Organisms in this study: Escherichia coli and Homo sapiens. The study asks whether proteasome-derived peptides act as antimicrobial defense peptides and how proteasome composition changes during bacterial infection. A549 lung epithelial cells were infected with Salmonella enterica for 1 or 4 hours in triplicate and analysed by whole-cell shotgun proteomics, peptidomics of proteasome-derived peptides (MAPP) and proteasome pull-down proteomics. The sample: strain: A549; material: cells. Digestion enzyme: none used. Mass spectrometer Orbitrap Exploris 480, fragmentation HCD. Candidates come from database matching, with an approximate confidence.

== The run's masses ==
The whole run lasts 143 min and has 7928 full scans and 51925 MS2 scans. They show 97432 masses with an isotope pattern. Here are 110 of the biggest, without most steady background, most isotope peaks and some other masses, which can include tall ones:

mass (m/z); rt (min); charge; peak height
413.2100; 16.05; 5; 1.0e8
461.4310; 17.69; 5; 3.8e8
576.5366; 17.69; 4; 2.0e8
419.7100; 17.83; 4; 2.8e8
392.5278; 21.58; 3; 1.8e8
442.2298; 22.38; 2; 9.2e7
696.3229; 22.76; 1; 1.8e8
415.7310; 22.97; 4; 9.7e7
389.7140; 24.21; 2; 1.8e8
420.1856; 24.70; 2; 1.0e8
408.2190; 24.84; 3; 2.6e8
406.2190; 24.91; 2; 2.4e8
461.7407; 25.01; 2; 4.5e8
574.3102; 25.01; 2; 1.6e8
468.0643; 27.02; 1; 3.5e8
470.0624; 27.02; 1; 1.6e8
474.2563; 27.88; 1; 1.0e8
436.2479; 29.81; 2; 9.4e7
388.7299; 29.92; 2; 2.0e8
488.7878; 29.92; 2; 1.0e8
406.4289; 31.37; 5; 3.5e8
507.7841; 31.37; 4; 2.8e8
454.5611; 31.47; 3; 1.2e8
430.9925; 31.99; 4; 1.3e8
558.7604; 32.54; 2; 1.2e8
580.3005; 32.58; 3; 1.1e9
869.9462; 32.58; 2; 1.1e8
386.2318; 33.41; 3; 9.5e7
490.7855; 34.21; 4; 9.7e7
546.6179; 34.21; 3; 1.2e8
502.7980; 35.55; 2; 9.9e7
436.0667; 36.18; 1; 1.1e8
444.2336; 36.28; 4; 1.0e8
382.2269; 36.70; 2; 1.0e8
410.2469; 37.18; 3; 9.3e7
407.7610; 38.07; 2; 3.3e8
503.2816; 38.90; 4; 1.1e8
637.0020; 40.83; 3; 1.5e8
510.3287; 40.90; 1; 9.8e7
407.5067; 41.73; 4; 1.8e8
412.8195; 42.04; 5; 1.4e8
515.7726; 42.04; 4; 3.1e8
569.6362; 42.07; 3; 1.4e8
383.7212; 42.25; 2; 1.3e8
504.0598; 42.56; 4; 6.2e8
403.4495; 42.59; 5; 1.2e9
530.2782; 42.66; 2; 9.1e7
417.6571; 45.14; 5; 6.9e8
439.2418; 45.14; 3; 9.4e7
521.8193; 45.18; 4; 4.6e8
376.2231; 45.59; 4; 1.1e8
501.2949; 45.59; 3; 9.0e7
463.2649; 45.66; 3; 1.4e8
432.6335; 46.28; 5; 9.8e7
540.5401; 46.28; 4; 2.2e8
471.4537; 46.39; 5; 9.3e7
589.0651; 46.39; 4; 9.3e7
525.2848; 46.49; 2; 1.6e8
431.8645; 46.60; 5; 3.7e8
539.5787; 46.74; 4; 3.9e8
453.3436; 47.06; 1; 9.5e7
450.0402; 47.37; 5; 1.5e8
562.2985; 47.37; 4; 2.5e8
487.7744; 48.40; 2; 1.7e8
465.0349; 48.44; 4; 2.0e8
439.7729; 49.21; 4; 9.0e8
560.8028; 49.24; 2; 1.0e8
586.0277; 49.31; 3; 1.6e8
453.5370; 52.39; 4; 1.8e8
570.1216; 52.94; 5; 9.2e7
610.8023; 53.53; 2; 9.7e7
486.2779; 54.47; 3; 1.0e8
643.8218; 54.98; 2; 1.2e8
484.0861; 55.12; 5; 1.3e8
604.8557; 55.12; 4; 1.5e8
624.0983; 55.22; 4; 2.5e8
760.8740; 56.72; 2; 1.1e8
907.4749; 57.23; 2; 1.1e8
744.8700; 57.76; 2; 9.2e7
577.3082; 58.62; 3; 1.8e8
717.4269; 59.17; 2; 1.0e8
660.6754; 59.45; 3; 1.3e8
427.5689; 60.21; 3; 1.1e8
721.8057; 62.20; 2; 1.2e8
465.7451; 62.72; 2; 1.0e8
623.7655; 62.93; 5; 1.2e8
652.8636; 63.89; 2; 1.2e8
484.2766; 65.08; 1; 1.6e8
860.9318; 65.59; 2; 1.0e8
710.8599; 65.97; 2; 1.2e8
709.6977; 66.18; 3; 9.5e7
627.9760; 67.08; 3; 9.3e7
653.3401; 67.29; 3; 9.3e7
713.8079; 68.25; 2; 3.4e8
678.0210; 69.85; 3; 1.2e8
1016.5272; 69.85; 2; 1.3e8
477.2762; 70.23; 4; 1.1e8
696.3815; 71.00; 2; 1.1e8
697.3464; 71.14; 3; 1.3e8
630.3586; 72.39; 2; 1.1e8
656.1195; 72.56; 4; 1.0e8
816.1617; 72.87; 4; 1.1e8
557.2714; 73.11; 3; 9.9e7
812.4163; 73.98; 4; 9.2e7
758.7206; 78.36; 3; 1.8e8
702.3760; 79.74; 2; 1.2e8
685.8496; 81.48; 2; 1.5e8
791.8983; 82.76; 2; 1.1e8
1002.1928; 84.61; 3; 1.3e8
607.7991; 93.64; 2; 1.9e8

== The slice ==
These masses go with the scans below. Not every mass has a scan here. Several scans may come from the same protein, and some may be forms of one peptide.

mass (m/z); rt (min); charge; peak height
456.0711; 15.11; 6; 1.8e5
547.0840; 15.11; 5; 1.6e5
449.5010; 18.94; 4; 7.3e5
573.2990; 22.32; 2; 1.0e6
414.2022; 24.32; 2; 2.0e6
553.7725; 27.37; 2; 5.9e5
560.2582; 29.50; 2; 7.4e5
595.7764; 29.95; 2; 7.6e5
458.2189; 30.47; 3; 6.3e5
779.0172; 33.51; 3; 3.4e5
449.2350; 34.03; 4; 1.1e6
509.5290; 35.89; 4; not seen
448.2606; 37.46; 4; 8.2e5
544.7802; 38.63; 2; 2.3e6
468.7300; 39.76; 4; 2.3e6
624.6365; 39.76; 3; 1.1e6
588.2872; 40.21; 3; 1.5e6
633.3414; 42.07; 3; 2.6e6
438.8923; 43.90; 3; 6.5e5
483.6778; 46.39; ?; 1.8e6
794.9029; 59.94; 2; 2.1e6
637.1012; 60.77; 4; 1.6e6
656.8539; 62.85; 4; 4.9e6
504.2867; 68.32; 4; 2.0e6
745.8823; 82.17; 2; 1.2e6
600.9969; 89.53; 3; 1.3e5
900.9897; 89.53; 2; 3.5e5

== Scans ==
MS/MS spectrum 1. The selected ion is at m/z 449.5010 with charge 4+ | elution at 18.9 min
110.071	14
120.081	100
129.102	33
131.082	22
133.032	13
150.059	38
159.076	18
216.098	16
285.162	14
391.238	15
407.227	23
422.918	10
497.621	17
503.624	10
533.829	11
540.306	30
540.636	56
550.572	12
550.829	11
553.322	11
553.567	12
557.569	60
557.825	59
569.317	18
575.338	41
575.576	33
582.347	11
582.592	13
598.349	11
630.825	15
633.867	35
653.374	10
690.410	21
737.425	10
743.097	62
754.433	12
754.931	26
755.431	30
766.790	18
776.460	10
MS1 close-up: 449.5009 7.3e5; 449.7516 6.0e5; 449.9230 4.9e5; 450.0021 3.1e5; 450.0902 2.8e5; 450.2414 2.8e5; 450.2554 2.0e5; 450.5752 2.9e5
Shortlist: {"ASQELAEKALGKHKER": "99%"}
Source protein: Heterogeneous nuclear ribonucleoprotein F (HNRNPF, P52597)
Peak identities: 633.867 y11++; 755.431 y13++ iso1; 754.931 y13++; 131.082 a2; 690.410 y12++; 159.076 b2; 569.317 y4; 110.071 immonium H; 285.162 y4++; 754.433 y6; 533.829 y9++; 598.349 y10++; 422.918 y11+++; 503.624 y13+++

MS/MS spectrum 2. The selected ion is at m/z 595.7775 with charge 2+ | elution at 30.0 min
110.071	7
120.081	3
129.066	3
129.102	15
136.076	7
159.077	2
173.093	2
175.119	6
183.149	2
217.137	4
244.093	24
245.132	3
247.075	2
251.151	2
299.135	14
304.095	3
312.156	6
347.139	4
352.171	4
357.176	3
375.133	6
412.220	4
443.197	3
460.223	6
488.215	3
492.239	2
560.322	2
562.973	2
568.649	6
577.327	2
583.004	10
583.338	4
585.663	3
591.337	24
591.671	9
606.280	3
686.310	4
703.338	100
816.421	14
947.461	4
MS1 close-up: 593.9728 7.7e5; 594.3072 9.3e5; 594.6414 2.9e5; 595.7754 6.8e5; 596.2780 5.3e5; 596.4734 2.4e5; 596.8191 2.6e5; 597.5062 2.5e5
Shortlist: {"AGDMLPNSTER": "99%"}
Source protein: Poly(rC)-binding protein 1 (PCBP1, Q15365) (or a close relative)
Peak identities: 703.338 y6; 244.093 b3; 299.135 internal-PNS; 816.421 y7; 375.133 b4; 175.119 y1; 460.223 a5; 686.310 y6-NH3; 947.461 y8; 347.139 a4; 217.137 internal-ML-CO; 352.171 y6++; 412.220 internal-LPNS; 606.280 y5; 304.095 internal-GDM; 129.066 b2; 245.132 internal-ML; 488.215 b5; 247.075 internal-DM; 492.239 y4

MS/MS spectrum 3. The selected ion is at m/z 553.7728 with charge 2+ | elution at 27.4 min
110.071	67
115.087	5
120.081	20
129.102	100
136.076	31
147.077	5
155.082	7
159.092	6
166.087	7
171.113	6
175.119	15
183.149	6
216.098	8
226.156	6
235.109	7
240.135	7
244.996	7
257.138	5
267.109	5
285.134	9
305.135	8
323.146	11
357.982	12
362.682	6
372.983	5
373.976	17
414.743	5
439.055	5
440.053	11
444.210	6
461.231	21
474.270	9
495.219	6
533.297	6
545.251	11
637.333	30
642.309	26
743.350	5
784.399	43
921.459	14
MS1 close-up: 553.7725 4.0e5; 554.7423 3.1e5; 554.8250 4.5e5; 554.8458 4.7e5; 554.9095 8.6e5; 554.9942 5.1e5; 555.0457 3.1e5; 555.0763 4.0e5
Shortlist: unassigned

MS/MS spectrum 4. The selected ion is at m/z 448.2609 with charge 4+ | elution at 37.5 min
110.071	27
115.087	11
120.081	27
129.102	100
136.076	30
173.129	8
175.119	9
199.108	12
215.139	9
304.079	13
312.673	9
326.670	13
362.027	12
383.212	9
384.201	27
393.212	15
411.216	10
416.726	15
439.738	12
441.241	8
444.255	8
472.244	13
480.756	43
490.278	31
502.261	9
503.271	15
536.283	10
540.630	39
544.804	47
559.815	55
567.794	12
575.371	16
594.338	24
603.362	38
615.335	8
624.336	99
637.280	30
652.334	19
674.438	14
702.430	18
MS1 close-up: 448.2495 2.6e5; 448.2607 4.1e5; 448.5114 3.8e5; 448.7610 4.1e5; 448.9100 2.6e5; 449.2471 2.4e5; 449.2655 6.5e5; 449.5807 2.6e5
Shortlist: {"RYIGIVKQAGLERMR": "90%"}
Source protein: Heterogeneous nuclear ribonucleoprotein F (HNRNPF, P52597)
Peak identities: 544.804 y9++; 480.756 y8++; 603.362 b5; 490.278 b4; 136.076 immonium Y; 594.338 y10++; 702.430 b6; 575.371 a5; 416.726 y7++; 674.438 a6; 472.244 y8-NH3++; 175.119 y1

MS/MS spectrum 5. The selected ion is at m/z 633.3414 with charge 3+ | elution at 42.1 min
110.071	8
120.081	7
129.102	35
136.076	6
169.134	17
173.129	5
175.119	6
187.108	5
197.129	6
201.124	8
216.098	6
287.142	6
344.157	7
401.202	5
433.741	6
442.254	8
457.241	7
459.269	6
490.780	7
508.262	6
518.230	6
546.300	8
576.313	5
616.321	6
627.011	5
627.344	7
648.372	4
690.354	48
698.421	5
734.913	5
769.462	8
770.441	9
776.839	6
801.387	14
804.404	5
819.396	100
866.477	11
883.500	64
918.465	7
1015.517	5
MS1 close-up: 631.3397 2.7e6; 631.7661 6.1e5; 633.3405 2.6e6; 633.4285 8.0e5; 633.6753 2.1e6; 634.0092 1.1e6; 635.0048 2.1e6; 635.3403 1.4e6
Shortlist: {"SGAQIKIANPVEGSSGRQV": "99%"}
Source protein: Poly(rC)-binding protein 1 (PCBP1, Q15365)
Peak identities: 819.396 y8; 883.500 b9; 690.354 y7; 169.134 internal-PV-CO; 801.387 y8-H2O; 866.477 b9-NH3; 546.300 y5; 769.462 b8; 442.254 b9++; 918.465 y9; 457.241 b5; 627.344 parent-H2O+++; 344.157 b4; 490.780 b10++; 433.741 b9-NH3++; 459.269 y4; 197.129 internal-PV; 216.098 b3; 508.262 y10++; 698.421 b7; 1015.517 y10

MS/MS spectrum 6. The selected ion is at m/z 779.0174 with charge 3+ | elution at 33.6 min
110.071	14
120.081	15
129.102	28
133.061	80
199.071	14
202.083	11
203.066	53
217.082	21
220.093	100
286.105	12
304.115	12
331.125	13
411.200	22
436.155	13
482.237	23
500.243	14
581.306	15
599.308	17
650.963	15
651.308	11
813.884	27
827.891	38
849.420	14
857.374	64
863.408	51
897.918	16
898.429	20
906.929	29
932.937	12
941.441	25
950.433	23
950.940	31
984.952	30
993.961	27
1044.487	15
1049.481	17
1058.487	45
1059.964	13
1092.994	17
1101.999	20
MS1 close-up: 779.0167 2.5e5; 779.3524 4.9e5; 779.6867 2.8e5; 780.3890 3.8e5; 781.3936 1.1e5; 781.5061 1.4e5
Shortlist: {"[Acetyl]-MDFQHRPGGKTGSGGVASSSESN": "90%"}
Source protein: Splicing factor 3A subunit 2 (SF3A2, Q15428)
Peak identities: 220.093 y2; 133.061 y1; 857.374 b6; 203.066 y2-NH3; 863.408 b17++; 1058.487 b21++; 827.891 b16++; 984.952 b20-H2O++; 906.929 b18++; 993.961 b20++; 941.441 b19-H2O++; 217.082 internal-SE; 1101.999 b22++; 1049.481 b21-H2O++; 1092.994 b22-H2O++; 897.918 b18-H2O++; 120.081 immonium F; 110.071 immonium H; 199.071 internal-SE-H2O; 436.155 b3; 331.125 y3-H2O; 304.115 internal-SSE; 286.105 internal-SSE-H2O; 202.083 y2-H2O

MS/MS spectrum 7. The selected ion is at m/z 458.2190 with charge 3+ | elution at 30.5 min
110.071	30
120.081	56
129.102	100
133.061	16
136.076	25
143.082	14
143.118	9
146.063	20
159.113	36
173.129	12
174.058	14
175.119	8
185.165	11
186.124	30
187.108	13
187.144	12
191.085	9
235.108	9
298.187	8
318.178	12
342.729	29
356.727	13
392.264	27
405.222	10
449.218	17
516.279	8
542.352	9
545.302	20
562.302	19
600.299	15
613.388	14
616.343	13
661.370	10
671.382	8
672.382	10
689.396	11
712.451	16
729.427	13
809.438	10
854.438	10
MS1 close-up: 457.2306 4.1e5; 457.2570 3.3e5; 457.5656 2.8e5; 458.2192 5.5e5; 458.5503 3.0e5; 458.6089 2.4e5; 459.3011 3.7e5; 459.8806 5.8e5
Shortlist: {"[Acetyl]-MDFQHRPGGKTG": "90%"}
Source protein: Splicing factor 3A subunit 2 (SF3A2, Q15428)
Peak identities: 120.081 immonium F; 110.071 immonium H; 146.063 a1; 600.299 y11++; 174.058 b1; 672.382 y7; 405.222 y8++; 809.438 y8; 516.279 y6
Probably co-isolated: SLRGKAVVLMGKN (3+), giving 133.061 y1; 318.178 y3; 449.218 y4; 562.302 y5; 661.370 y6; 712.451 b7

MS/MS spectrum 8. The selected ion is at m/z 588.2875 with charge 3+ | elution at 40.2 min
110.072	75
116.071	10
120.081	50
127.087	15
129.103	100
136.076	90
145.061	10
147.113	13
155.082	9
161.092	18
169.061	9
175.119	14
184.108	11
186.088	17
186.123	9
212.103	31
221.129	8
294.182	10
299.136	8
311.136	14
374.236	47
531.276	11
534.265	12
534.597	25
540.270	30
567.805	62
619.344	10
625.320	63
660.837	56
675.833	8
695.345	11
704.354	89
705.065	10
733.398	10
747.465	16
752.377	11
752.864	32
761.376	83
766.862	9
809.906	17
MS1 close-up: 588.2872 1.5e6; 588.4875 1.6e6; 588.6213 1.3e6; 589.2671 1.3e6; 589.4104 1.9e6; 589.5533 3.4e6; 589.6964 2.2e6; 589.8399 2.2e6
Shortlist: {"SGPNSADSANDGFVRLR": "99%"}
Source protein: Heterogeneous nuclear ribonucleoprotein F (HNRNPF, P52597)
Peak identities: 704.354 y13++; 761.376 y14++; 625.320 y11++; 567.805 y10++; 660.837 y12++; 120.081 immonium F; 374.236 y6++; 752.864 y14-NH3++; 212.103 internal-PN; 540.270 y15+++; 186.088 internal-AN; 809.906 y15++; 747.465 y6; 127.087 internal-GP-CO; 175.119 y1; 695.345 y13-H2O++; 184.108 internal-PN-CO; 752.377 y14-H2O++; 145.061 b2; 155.082 internal-GP; 299.136 internal-PNS

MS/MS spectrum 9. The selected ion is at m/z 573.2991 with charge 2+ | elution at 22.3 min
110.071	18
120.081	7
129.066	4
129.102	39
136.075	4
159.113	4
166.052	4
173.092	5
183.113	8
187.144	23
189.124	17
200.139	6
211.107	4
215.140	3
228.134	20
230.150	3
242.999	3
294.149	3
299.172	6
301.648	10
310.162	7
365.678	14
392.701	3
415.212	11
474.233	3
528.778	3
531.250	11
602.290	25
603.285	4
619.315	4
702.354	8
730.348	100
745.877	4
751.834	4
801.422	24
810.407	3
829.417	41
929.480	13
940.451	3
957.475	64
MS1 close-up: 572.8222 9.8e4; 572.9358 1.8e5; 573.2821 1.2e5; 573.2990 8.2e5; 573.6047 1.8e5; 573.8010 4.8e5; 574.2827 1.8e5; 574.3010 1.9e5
Shortlist: {"RESTGAQVQVA": "95%"}
Source protein: Poly(rC)-binding protein 1 (PCBP1, Q15365) (or a close relative)
Peak identities: 730.348 b7; 957.475 b9; 829.417 b8; 602.290 b6; 801.422 a8; 228.134 internal-QV; 189.124 y2; 365.678 b7++; 929.480 a9; 415.212 b8++; 531.250 b5; 301.648 b6++; 702.354 a7; 200.139 internal-QV-CO; 299.172 y3-H2O; 129.066 internal-GA; 528.778 b10++; 940.451 b9-NH3; 474.233 b4

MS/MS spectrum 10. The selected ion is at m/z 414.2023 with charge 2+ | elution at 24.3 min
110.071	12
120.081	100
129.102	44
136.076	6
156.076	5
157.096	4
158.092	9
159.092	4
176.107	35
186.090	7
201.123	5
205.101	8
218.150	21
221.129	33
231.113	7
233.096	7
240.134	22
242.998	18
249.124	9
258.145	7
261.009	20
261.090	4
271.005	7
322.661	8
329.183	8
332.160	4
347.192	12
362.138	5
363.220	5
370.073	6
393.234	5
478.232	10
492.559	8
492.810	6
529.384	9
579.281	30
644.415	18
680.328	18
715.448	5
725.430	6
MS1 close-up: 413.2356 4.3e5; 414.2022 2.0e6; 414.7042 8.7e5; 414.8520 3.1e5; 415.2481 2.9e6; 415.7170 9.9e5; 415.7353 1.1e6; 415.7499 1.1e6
Shortlist: none found

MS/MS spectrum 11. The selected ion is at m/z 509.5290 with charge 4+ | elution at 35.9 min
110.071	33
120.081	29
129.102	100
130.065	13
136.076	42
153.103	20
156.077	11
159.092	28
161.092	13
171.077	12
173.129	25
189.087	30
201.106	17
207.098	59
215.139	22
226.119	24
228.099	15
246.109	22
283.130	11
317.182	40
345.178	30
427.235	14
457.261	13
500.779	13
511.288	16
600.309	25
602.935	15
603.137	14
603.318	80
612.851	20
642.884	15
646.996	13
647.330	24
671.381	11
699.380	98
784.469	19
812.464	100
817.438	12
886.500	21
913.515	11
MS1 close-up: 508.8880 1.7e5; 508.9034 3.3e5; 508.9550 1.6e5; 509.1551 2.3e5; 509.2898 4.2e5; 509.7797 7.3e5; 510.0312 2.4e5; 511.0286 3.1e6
Shortlist: {"KLDPGWNPQIPEKKGKEA": "60%"}
Source protein: Acyl-CoA-binding domain-containing protein 6 (ACBD6, Q9BR61), if the peptide is right
Peak identities: 159.092 immonium W; 886.500 y8; 612.851 y11++; 511.288 b5

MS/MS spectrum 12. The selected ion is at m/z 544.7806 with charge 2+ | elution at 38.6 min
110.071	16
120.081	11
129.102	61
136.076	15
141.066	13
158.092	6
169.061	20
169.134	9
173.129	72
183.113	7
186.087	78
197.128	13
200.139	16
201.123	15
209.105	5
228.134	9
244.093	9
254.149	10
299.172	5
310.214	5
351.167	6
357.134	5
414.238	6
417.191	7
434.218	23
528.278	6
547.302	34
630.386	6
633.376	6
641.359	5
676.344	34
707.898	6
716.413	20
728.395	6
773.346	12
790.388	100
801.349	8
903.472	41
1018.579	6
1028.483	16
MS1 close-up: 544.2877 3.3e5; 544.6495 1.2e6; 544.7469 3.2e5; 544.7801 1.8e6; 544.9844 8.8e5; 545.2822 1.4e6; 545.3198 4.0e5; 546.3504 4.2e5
Shortlist: {"ANINEIRQM": "99%"}
Source protein: Poly(rC)-binding protein 1 (PCBP1, Q15365)
Peak identities: 790.388 y6; 186.087 b2; 903.472 y7; 676.344 y5; 547.302 y4; 434.218 y3; 169.061 b2-NH3; 200.139 internal-NI-CO; 228.134 internal-NI; 244.093 internal-NE; 417.191 y3-NH3; 158.092 a2; 299.172 b3

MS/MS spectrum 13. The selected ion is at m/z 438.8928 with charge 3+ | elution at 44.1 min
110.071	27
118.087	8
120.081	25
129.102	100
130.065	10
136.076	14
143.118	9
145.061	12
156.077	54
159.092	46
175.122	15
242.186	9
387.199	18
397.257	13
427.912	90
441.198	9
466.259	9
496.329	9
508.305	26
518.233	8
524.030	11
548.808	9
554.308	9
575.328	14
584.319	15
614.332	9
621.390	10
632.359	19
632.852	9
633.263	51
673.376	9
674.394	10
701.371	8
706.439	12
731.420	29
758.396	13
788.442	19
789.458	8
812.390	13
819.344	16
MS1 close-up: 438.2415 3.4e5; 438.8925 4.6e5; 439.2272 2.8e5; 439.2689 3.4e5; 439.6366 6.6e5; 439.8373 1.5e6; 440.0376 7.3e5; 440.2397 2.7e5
Shortlist: {"RTEMDWVLKH": "99%"}
Source protein: Heterogeneous nuclear ribonucleoprotein F (HNRNPF, P52597)
Peak identities: 156.077 y1; 633.263 b5; 159.092 immonium W; 110.071 immonium H; 387.199 b3; 819.344 b6; 397.257 y3; 496.329 y4; 518.233 b4

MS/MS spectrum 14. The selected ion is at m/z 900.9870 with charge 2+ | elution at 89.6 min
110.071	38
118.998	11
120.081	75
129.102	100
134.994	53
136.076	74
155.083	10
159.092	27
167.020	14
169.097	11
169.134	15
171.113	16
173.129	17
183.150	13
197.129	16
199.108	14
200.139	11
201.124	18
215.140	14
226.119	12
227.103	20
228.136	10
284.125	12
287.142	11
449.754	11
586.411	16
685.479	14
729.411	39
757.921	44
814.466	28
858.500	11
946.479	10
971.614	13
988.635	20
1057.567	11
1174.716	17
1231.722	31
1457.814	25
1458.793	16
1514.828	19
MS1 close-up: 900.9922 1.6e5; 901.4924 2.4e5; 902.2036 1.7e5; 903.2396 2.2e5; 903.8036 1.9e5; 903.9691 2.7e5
Shortlist: {"[Acetyl]-MLGPEGGEGFVVKLRGL": "99%"}
Source protein: Heterogeneous nuclear ribonucleoprotein F (HNRNPF, P52597)
Peak identities: 120.081 immonium F; 757.921 y15++; 729.411 y14++; 1231.722 y12; 814.466 y16++; 1457.814 y14; 988.635 y9; 1514.828 y15; 1174.716 y11; 586.411 y5; 171.113 y2-H2O; 685.479 y6; 971.614 y9-NH3; 284.125 internal-GPE; 287.142 b2

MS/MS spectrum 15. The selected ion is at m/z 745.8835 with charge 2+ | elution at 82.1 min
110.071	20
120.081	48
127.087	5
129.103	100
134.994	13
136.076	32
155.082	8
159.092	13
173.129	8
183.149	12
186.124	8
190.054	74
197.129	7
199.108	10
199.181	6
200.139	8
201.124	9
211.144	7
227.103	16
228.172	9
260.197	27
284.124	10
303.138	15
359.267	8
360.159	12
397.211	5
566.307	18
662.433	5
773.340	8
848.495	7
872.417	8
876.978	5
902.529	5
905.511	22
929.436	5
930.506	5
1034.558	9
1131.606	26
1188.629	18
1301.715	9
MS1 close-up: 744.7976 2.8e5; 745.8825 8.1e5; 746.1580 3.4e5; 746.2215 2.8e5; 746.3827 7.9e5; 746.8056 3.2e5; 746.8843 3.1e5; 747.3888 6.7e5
Shortlist: {"[Acetyl]-M[Oxidation]LGPEGGEGFVVKL": "99%"}
Source protein: Heterogeneous nuclear ribonucleoprotein F (HNRNPF, P52597)
Peak identities: 190.054 b1; 120.081 immonium F; 260.197 y2; 1131.606 y11; 905.511 y9; 1188.629 y12; 566.307 y11++; 227.103 internal-PE; 303.138 b2; 360.159 b3; 199.108 internal-PE-CO; 284.124 internal-GPE; 228.172 internal-VK; 1034.558 y10; 1301.715 y13; 155.082 internal-GP; 359.267 y3; 848.495 y8; 397.211 internal-LGPE; 127.087 internal-GP-CO

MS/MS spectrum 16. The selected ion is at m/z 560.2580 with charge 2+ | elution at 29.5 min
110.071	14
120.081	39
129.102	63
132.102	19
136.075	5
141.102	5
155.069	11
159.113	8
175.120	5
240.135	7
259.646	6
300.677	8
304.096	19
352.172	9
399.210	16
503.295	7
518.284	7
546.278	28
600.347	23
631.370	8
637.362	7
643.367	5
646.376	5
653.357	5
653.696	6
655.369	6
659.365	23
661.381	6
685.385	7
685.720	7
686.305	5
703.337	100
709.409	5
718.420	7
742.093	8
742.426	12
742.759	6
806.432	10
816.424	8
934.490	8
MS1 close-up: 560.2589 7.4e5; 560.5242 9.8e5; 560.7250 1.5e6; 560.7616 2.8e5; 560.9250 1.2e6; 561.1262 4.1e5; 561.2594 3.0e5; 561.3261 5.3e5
Against scan 2, this peptide measures about 71.04 Da lighter. Shared peaks include scan 2's y1, y6, y6++ and y7. Shifted by that mass: scan 2's b4 to 304.096 (b3 here).
Shortlist: {"GDMLPNSTER": "85%"}
Source protein: Poly(rC)-binding protein 1 (PCBP1, Q15365) (or a close relative)
Peak identities: 703.337 y6; 304.096 b3; 352.172 y6++; 816.424 y7; 686.305 y6-NH3; 175.120 y1

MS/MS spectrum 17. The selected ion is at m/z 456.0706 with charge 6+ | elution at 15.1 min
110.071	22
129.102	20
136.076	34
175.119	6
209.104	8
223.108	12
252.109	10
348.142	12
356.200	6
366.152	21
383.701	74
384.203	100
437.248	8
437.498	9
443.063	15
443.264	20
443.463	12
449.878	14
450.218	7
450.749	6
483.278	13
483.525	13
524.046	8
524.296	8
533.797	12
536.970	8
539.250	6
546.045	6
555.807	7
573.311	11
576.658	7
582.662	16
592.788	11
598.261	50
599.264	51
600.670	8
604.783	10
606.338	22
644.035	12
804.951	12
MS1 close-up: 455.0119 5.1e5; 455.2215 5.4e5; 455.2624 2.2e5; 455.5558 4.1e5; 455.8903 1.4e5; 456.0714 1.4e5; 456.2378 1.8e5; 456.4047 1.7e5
Shortlist: {"HNNEGSYLAHTQGKKHQTNLARRA": "90%"}
Source protein: Splicing factor 3A subunit 2 (SF3A2, Q15428)
Peak identities: 136.076 immonium Y; 110.071 immonium H; 606.338 y16+++; 366.152 b3; 582.662 y15+++; 804.951 y14++; 533.797 y9++; 644.035 y17+++; 348.142 b3-H2O; 252.109 b2; 536.970 y14+++; 356.200 y9+++

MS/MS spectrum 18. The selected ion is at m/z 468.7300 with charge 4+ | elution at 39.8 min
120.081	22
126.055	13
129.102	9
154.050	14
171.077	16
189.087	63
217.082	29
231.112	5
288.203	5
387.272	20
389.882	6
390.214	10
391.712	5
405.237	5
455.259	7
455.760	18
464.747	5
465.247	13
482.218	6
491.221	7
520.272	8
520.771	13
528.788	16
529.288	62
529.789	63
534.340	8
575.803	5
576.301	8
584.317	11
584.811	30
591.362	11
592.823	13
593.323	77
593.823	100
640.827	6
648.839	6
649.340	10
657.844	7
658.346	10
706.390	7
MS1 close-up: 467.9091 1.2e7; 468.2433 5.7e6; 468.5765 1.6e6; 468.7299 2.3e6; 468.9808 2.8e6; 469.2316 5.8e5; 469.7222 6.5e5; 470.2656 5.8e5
Shortlist: {"KHSGPNSADSANDGFVRL": "90%"}
Source protein: Heterogeneous nuclear ribonucleoprotein F (HNRNPF, P52597)
Peak identities: 120.081 immonium F; 387.272 y3; 591.362 y5; 534.340 y4; 491.221 b10++; 706.390 y6; 482.218 b10-H2O++; 288.203 y2

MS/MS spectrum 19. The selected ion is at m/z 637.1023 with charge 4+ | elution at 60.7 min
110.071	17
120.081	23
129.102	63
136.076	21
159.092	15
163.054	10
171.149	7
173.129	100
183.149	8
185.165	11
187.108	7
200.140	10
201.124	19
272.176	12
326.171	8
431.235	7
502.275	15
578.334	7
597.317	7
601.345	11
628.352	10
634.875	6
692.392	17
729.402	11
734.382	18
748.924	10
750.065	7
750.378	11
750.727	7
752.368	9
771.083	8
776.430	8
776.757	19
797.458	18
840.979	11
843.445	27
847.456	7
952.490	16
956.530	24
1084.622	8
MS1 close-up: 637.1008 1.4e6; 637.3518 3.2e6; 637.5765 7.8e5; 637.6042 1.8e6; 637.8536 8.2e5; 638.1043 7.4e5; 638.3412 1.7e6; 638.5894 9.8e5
Shortlist: {"SIQGQHTISPLDLAKLNQVARQQ": "99%"}
Source protein: Poly(rC)-binding protein 1 (PCBP1, Q15365)
Peak identities: 173.129 a2; 843.445 y7; 956.530 y8; 201.124 b2; 797.458 y14++; 692.392 y12++; 110.071 immonium H; 952.490 b9; 502.275 y4; 601.345 y5; 840.979 y15++; 729.402 y6; 200.140 internal-AK; 748.924 y13++; 752.368 b7; 1084.622 y9; 326.171 internal-PLD; 578.334 y10++; 431.235 y3; 634.875 y11++

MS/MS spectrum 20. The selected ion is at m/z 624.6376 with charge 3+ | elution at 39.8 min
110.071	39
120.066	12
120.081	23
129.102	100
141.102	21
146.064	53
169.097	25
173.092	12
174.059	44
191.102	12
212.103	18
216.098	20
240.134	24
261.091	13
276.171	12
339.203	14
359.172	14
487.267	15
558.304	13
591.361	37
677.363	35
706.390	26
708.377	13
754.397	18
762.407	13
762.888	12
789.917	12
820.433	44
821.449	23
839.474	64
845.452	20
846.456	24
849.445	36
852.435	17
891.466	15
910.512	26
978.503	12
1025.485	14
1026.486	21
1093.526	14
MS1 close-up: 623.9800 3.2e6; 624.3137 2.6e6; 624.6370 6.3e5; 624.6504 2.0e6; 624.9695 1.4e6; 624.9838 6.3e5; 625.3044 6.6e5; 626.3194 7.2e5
Shortlist: {"KHSGPNSADSANDGFVRL": "90%"}
Source protein: Heterogeneous nuclear ribonucleoprotein F (HNRNPF, P52597)
Peak identities: 820.433 y7; 110.071 immonium H; 591.361 y5; 706.390 y6; 120.081 immonium F; 891.466 y8; 1093.526 y10; 978.503 y9

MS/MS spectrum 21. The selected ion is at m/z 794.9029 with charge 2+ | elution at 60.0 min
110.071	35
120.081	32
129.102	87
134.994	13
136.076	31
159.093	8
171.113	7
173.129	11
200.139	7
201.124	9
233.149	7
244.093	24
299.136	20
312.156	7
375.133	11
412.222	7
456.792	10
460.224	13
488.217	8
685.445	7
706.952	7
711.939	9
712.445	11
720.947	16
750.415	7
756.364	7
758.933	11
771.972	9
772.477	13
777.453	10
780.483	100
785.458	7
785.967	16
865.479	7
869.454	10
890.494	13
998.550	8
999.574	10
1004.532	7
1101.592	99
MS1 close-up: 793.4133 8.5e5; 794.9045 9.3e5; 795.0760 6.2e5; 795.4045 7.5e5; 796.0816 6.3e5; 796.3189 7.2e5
Against scan 2, the neutral mass is about 398.25 Da heavier. Recurring here: that scan's b3, b4 and b5. Shifted by that mass: that scan's y4 to 890.494 (y8 here), y5 to 1004.532 (y9 here), y6 to 1101.592 (y10 here).
Shortlist: {"AGDMLPNSTERAITI": "90%"}
Source protein: Poly(rC)-binding protein 1 (PCBP1, Q15365) (or a close relative)
Peak identities: 1101.592 y10; 244.093 b3; 299.136 internal-PNS; 890.494 y8; 460.224 a5; 375.133 b4; 488.217 b5; 785.458 y7-H2O; 233.149 y2; 1004.532 y9; 412.222 internal-LPNS

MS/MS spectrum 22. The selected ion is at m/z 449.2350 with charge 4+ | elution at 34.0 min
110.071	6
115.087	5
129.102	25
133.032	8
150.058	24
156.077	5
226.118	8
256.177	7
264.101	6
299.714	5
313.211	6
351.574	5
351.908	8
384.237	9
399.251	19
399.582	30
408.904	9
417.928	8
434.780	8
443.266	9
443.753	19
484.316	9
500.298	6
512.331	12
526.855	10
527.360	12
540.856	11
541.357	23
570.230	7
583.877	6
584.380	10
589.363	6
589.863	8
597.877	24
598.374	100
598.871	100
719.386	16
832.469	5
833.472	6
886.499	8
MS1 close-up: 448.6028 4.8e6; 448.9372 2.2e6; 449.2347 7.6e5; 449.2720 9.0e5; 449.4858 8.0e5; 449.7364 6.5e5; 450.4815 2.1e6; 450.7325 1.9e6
Shortlist: {"DPGWNPQIPEKKGKEA": "60%"}
Source protein: Acyl-CoA-binding domain-containing protein 6 (ACBD6, Q9BR61), if the peptide is right
Peak identities: 443.753 y8++; 408.904 y11+++; 886.499 y8; 570.230 b5; 500.298 y9++
Probably co-isolated: RVQKLSRVINM (3+), giving 150.058 y1; 256.177 b2; 264.101 y2; 384.237 b3; 512.331 b4; 719.386 y6; 832.469 y7

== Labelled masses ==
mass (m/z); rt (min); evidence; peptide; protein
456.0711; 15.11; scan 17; HNNEGSYLAHTQGKKHQTNLARRA; SF3A2
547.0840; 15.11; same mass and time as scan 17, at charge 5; HNNEGSYLAHTQGKKHQTNLARRA; SF3A2
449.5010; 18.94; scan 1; ASQELAEKALGKHKER; HNRNPF
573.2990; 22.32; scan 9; RESTGAQVQVA; PCBP1 (or a close relative)
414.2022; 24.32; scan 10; unlabelled; -
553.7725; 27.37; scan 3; unlabelled; -
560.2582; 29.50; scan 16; GDMLPNSTER; PCBP1 (or a close relative)
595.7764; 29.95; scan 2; AGDMLPNSTER; PCBP1 (or a close relative)
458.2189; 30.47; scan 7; [Acetyl]-MDFQHRPGGKTG; SF3A2
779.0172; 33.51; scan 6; [Acetyl]-MDFQHRPGGKTGSGGVASSSESN; SF3A2
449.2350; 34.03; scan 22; DPGWNPQIPEKKGKEA (uncertain); ACBD6, if the peptide is right
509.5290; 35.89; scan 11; KLDPGWNPQIPEKKGKEA (uncertain); ACBD6, if the peptide is right
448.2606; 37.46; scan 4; RYIGIVKQAGLERMR; HNRNPF
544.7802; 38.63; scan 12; ANINEIRQM; PCBP1
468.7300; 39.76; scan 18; KHSGPNSADSANDGFVRL; HNRNPF
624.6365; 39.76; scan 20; KHSGPNSADSANDGFVRL; HNRNPF
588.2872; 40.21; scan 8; SGPNSADSANDGFVRLR; HNRNPF
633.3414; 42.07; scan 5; SGAQIKIANPVEGSSGRQV; PCBP1
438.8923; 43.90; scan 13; RTEMDWVLKH; HNRNPF
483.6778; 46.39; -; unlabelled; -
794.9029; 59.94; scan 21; AGDMLPNSTERAITI; PCBP1 (or a close relative)
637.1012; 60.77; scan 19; SIQGQHTISPLDLAKLNQVARQQ; PCBP1
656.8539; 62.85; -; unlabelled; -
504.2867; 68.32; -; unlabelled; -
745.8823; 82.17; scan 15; [Acetyl]-M[Oxidation]LGPEGGEGFVVKL; HNRNPF
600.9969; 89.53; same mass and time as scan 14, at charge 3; [Acetyl]-MLGPEGGEGFVVKLRGL; HNRNPF
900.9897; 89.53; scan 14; [Acetyl]-MLGPEGGEGFVVKLRGL; HNRNPF

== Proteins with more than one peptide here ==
- Scans 1, 4, 8, 13, 14, 15, 18 and 20: 7 peptides of Heterogeneous nuclear ribonucleoprotein F (HNRNPF, P52597). These scans cover residues 2-18, 90-116, 160-175 and 218-232 of its 415 residues.
- Scans 2, 5, 9, 12, 16, 19 and 21: 7 peptides of Poly(rC)-binding protein 1 (PCBP1, Q15365). These scans cover residues 124-148, 223-245 and 300-327 of its 356 residues. 4 of the peptides could also come from a close relative.
- Scans 6, 7 and 17: 3 peptides of Splicing factor 3A subunit 2 (SF3A2, Q15428). These scans cover residues 1-23 and 63-86 of its 464 residues.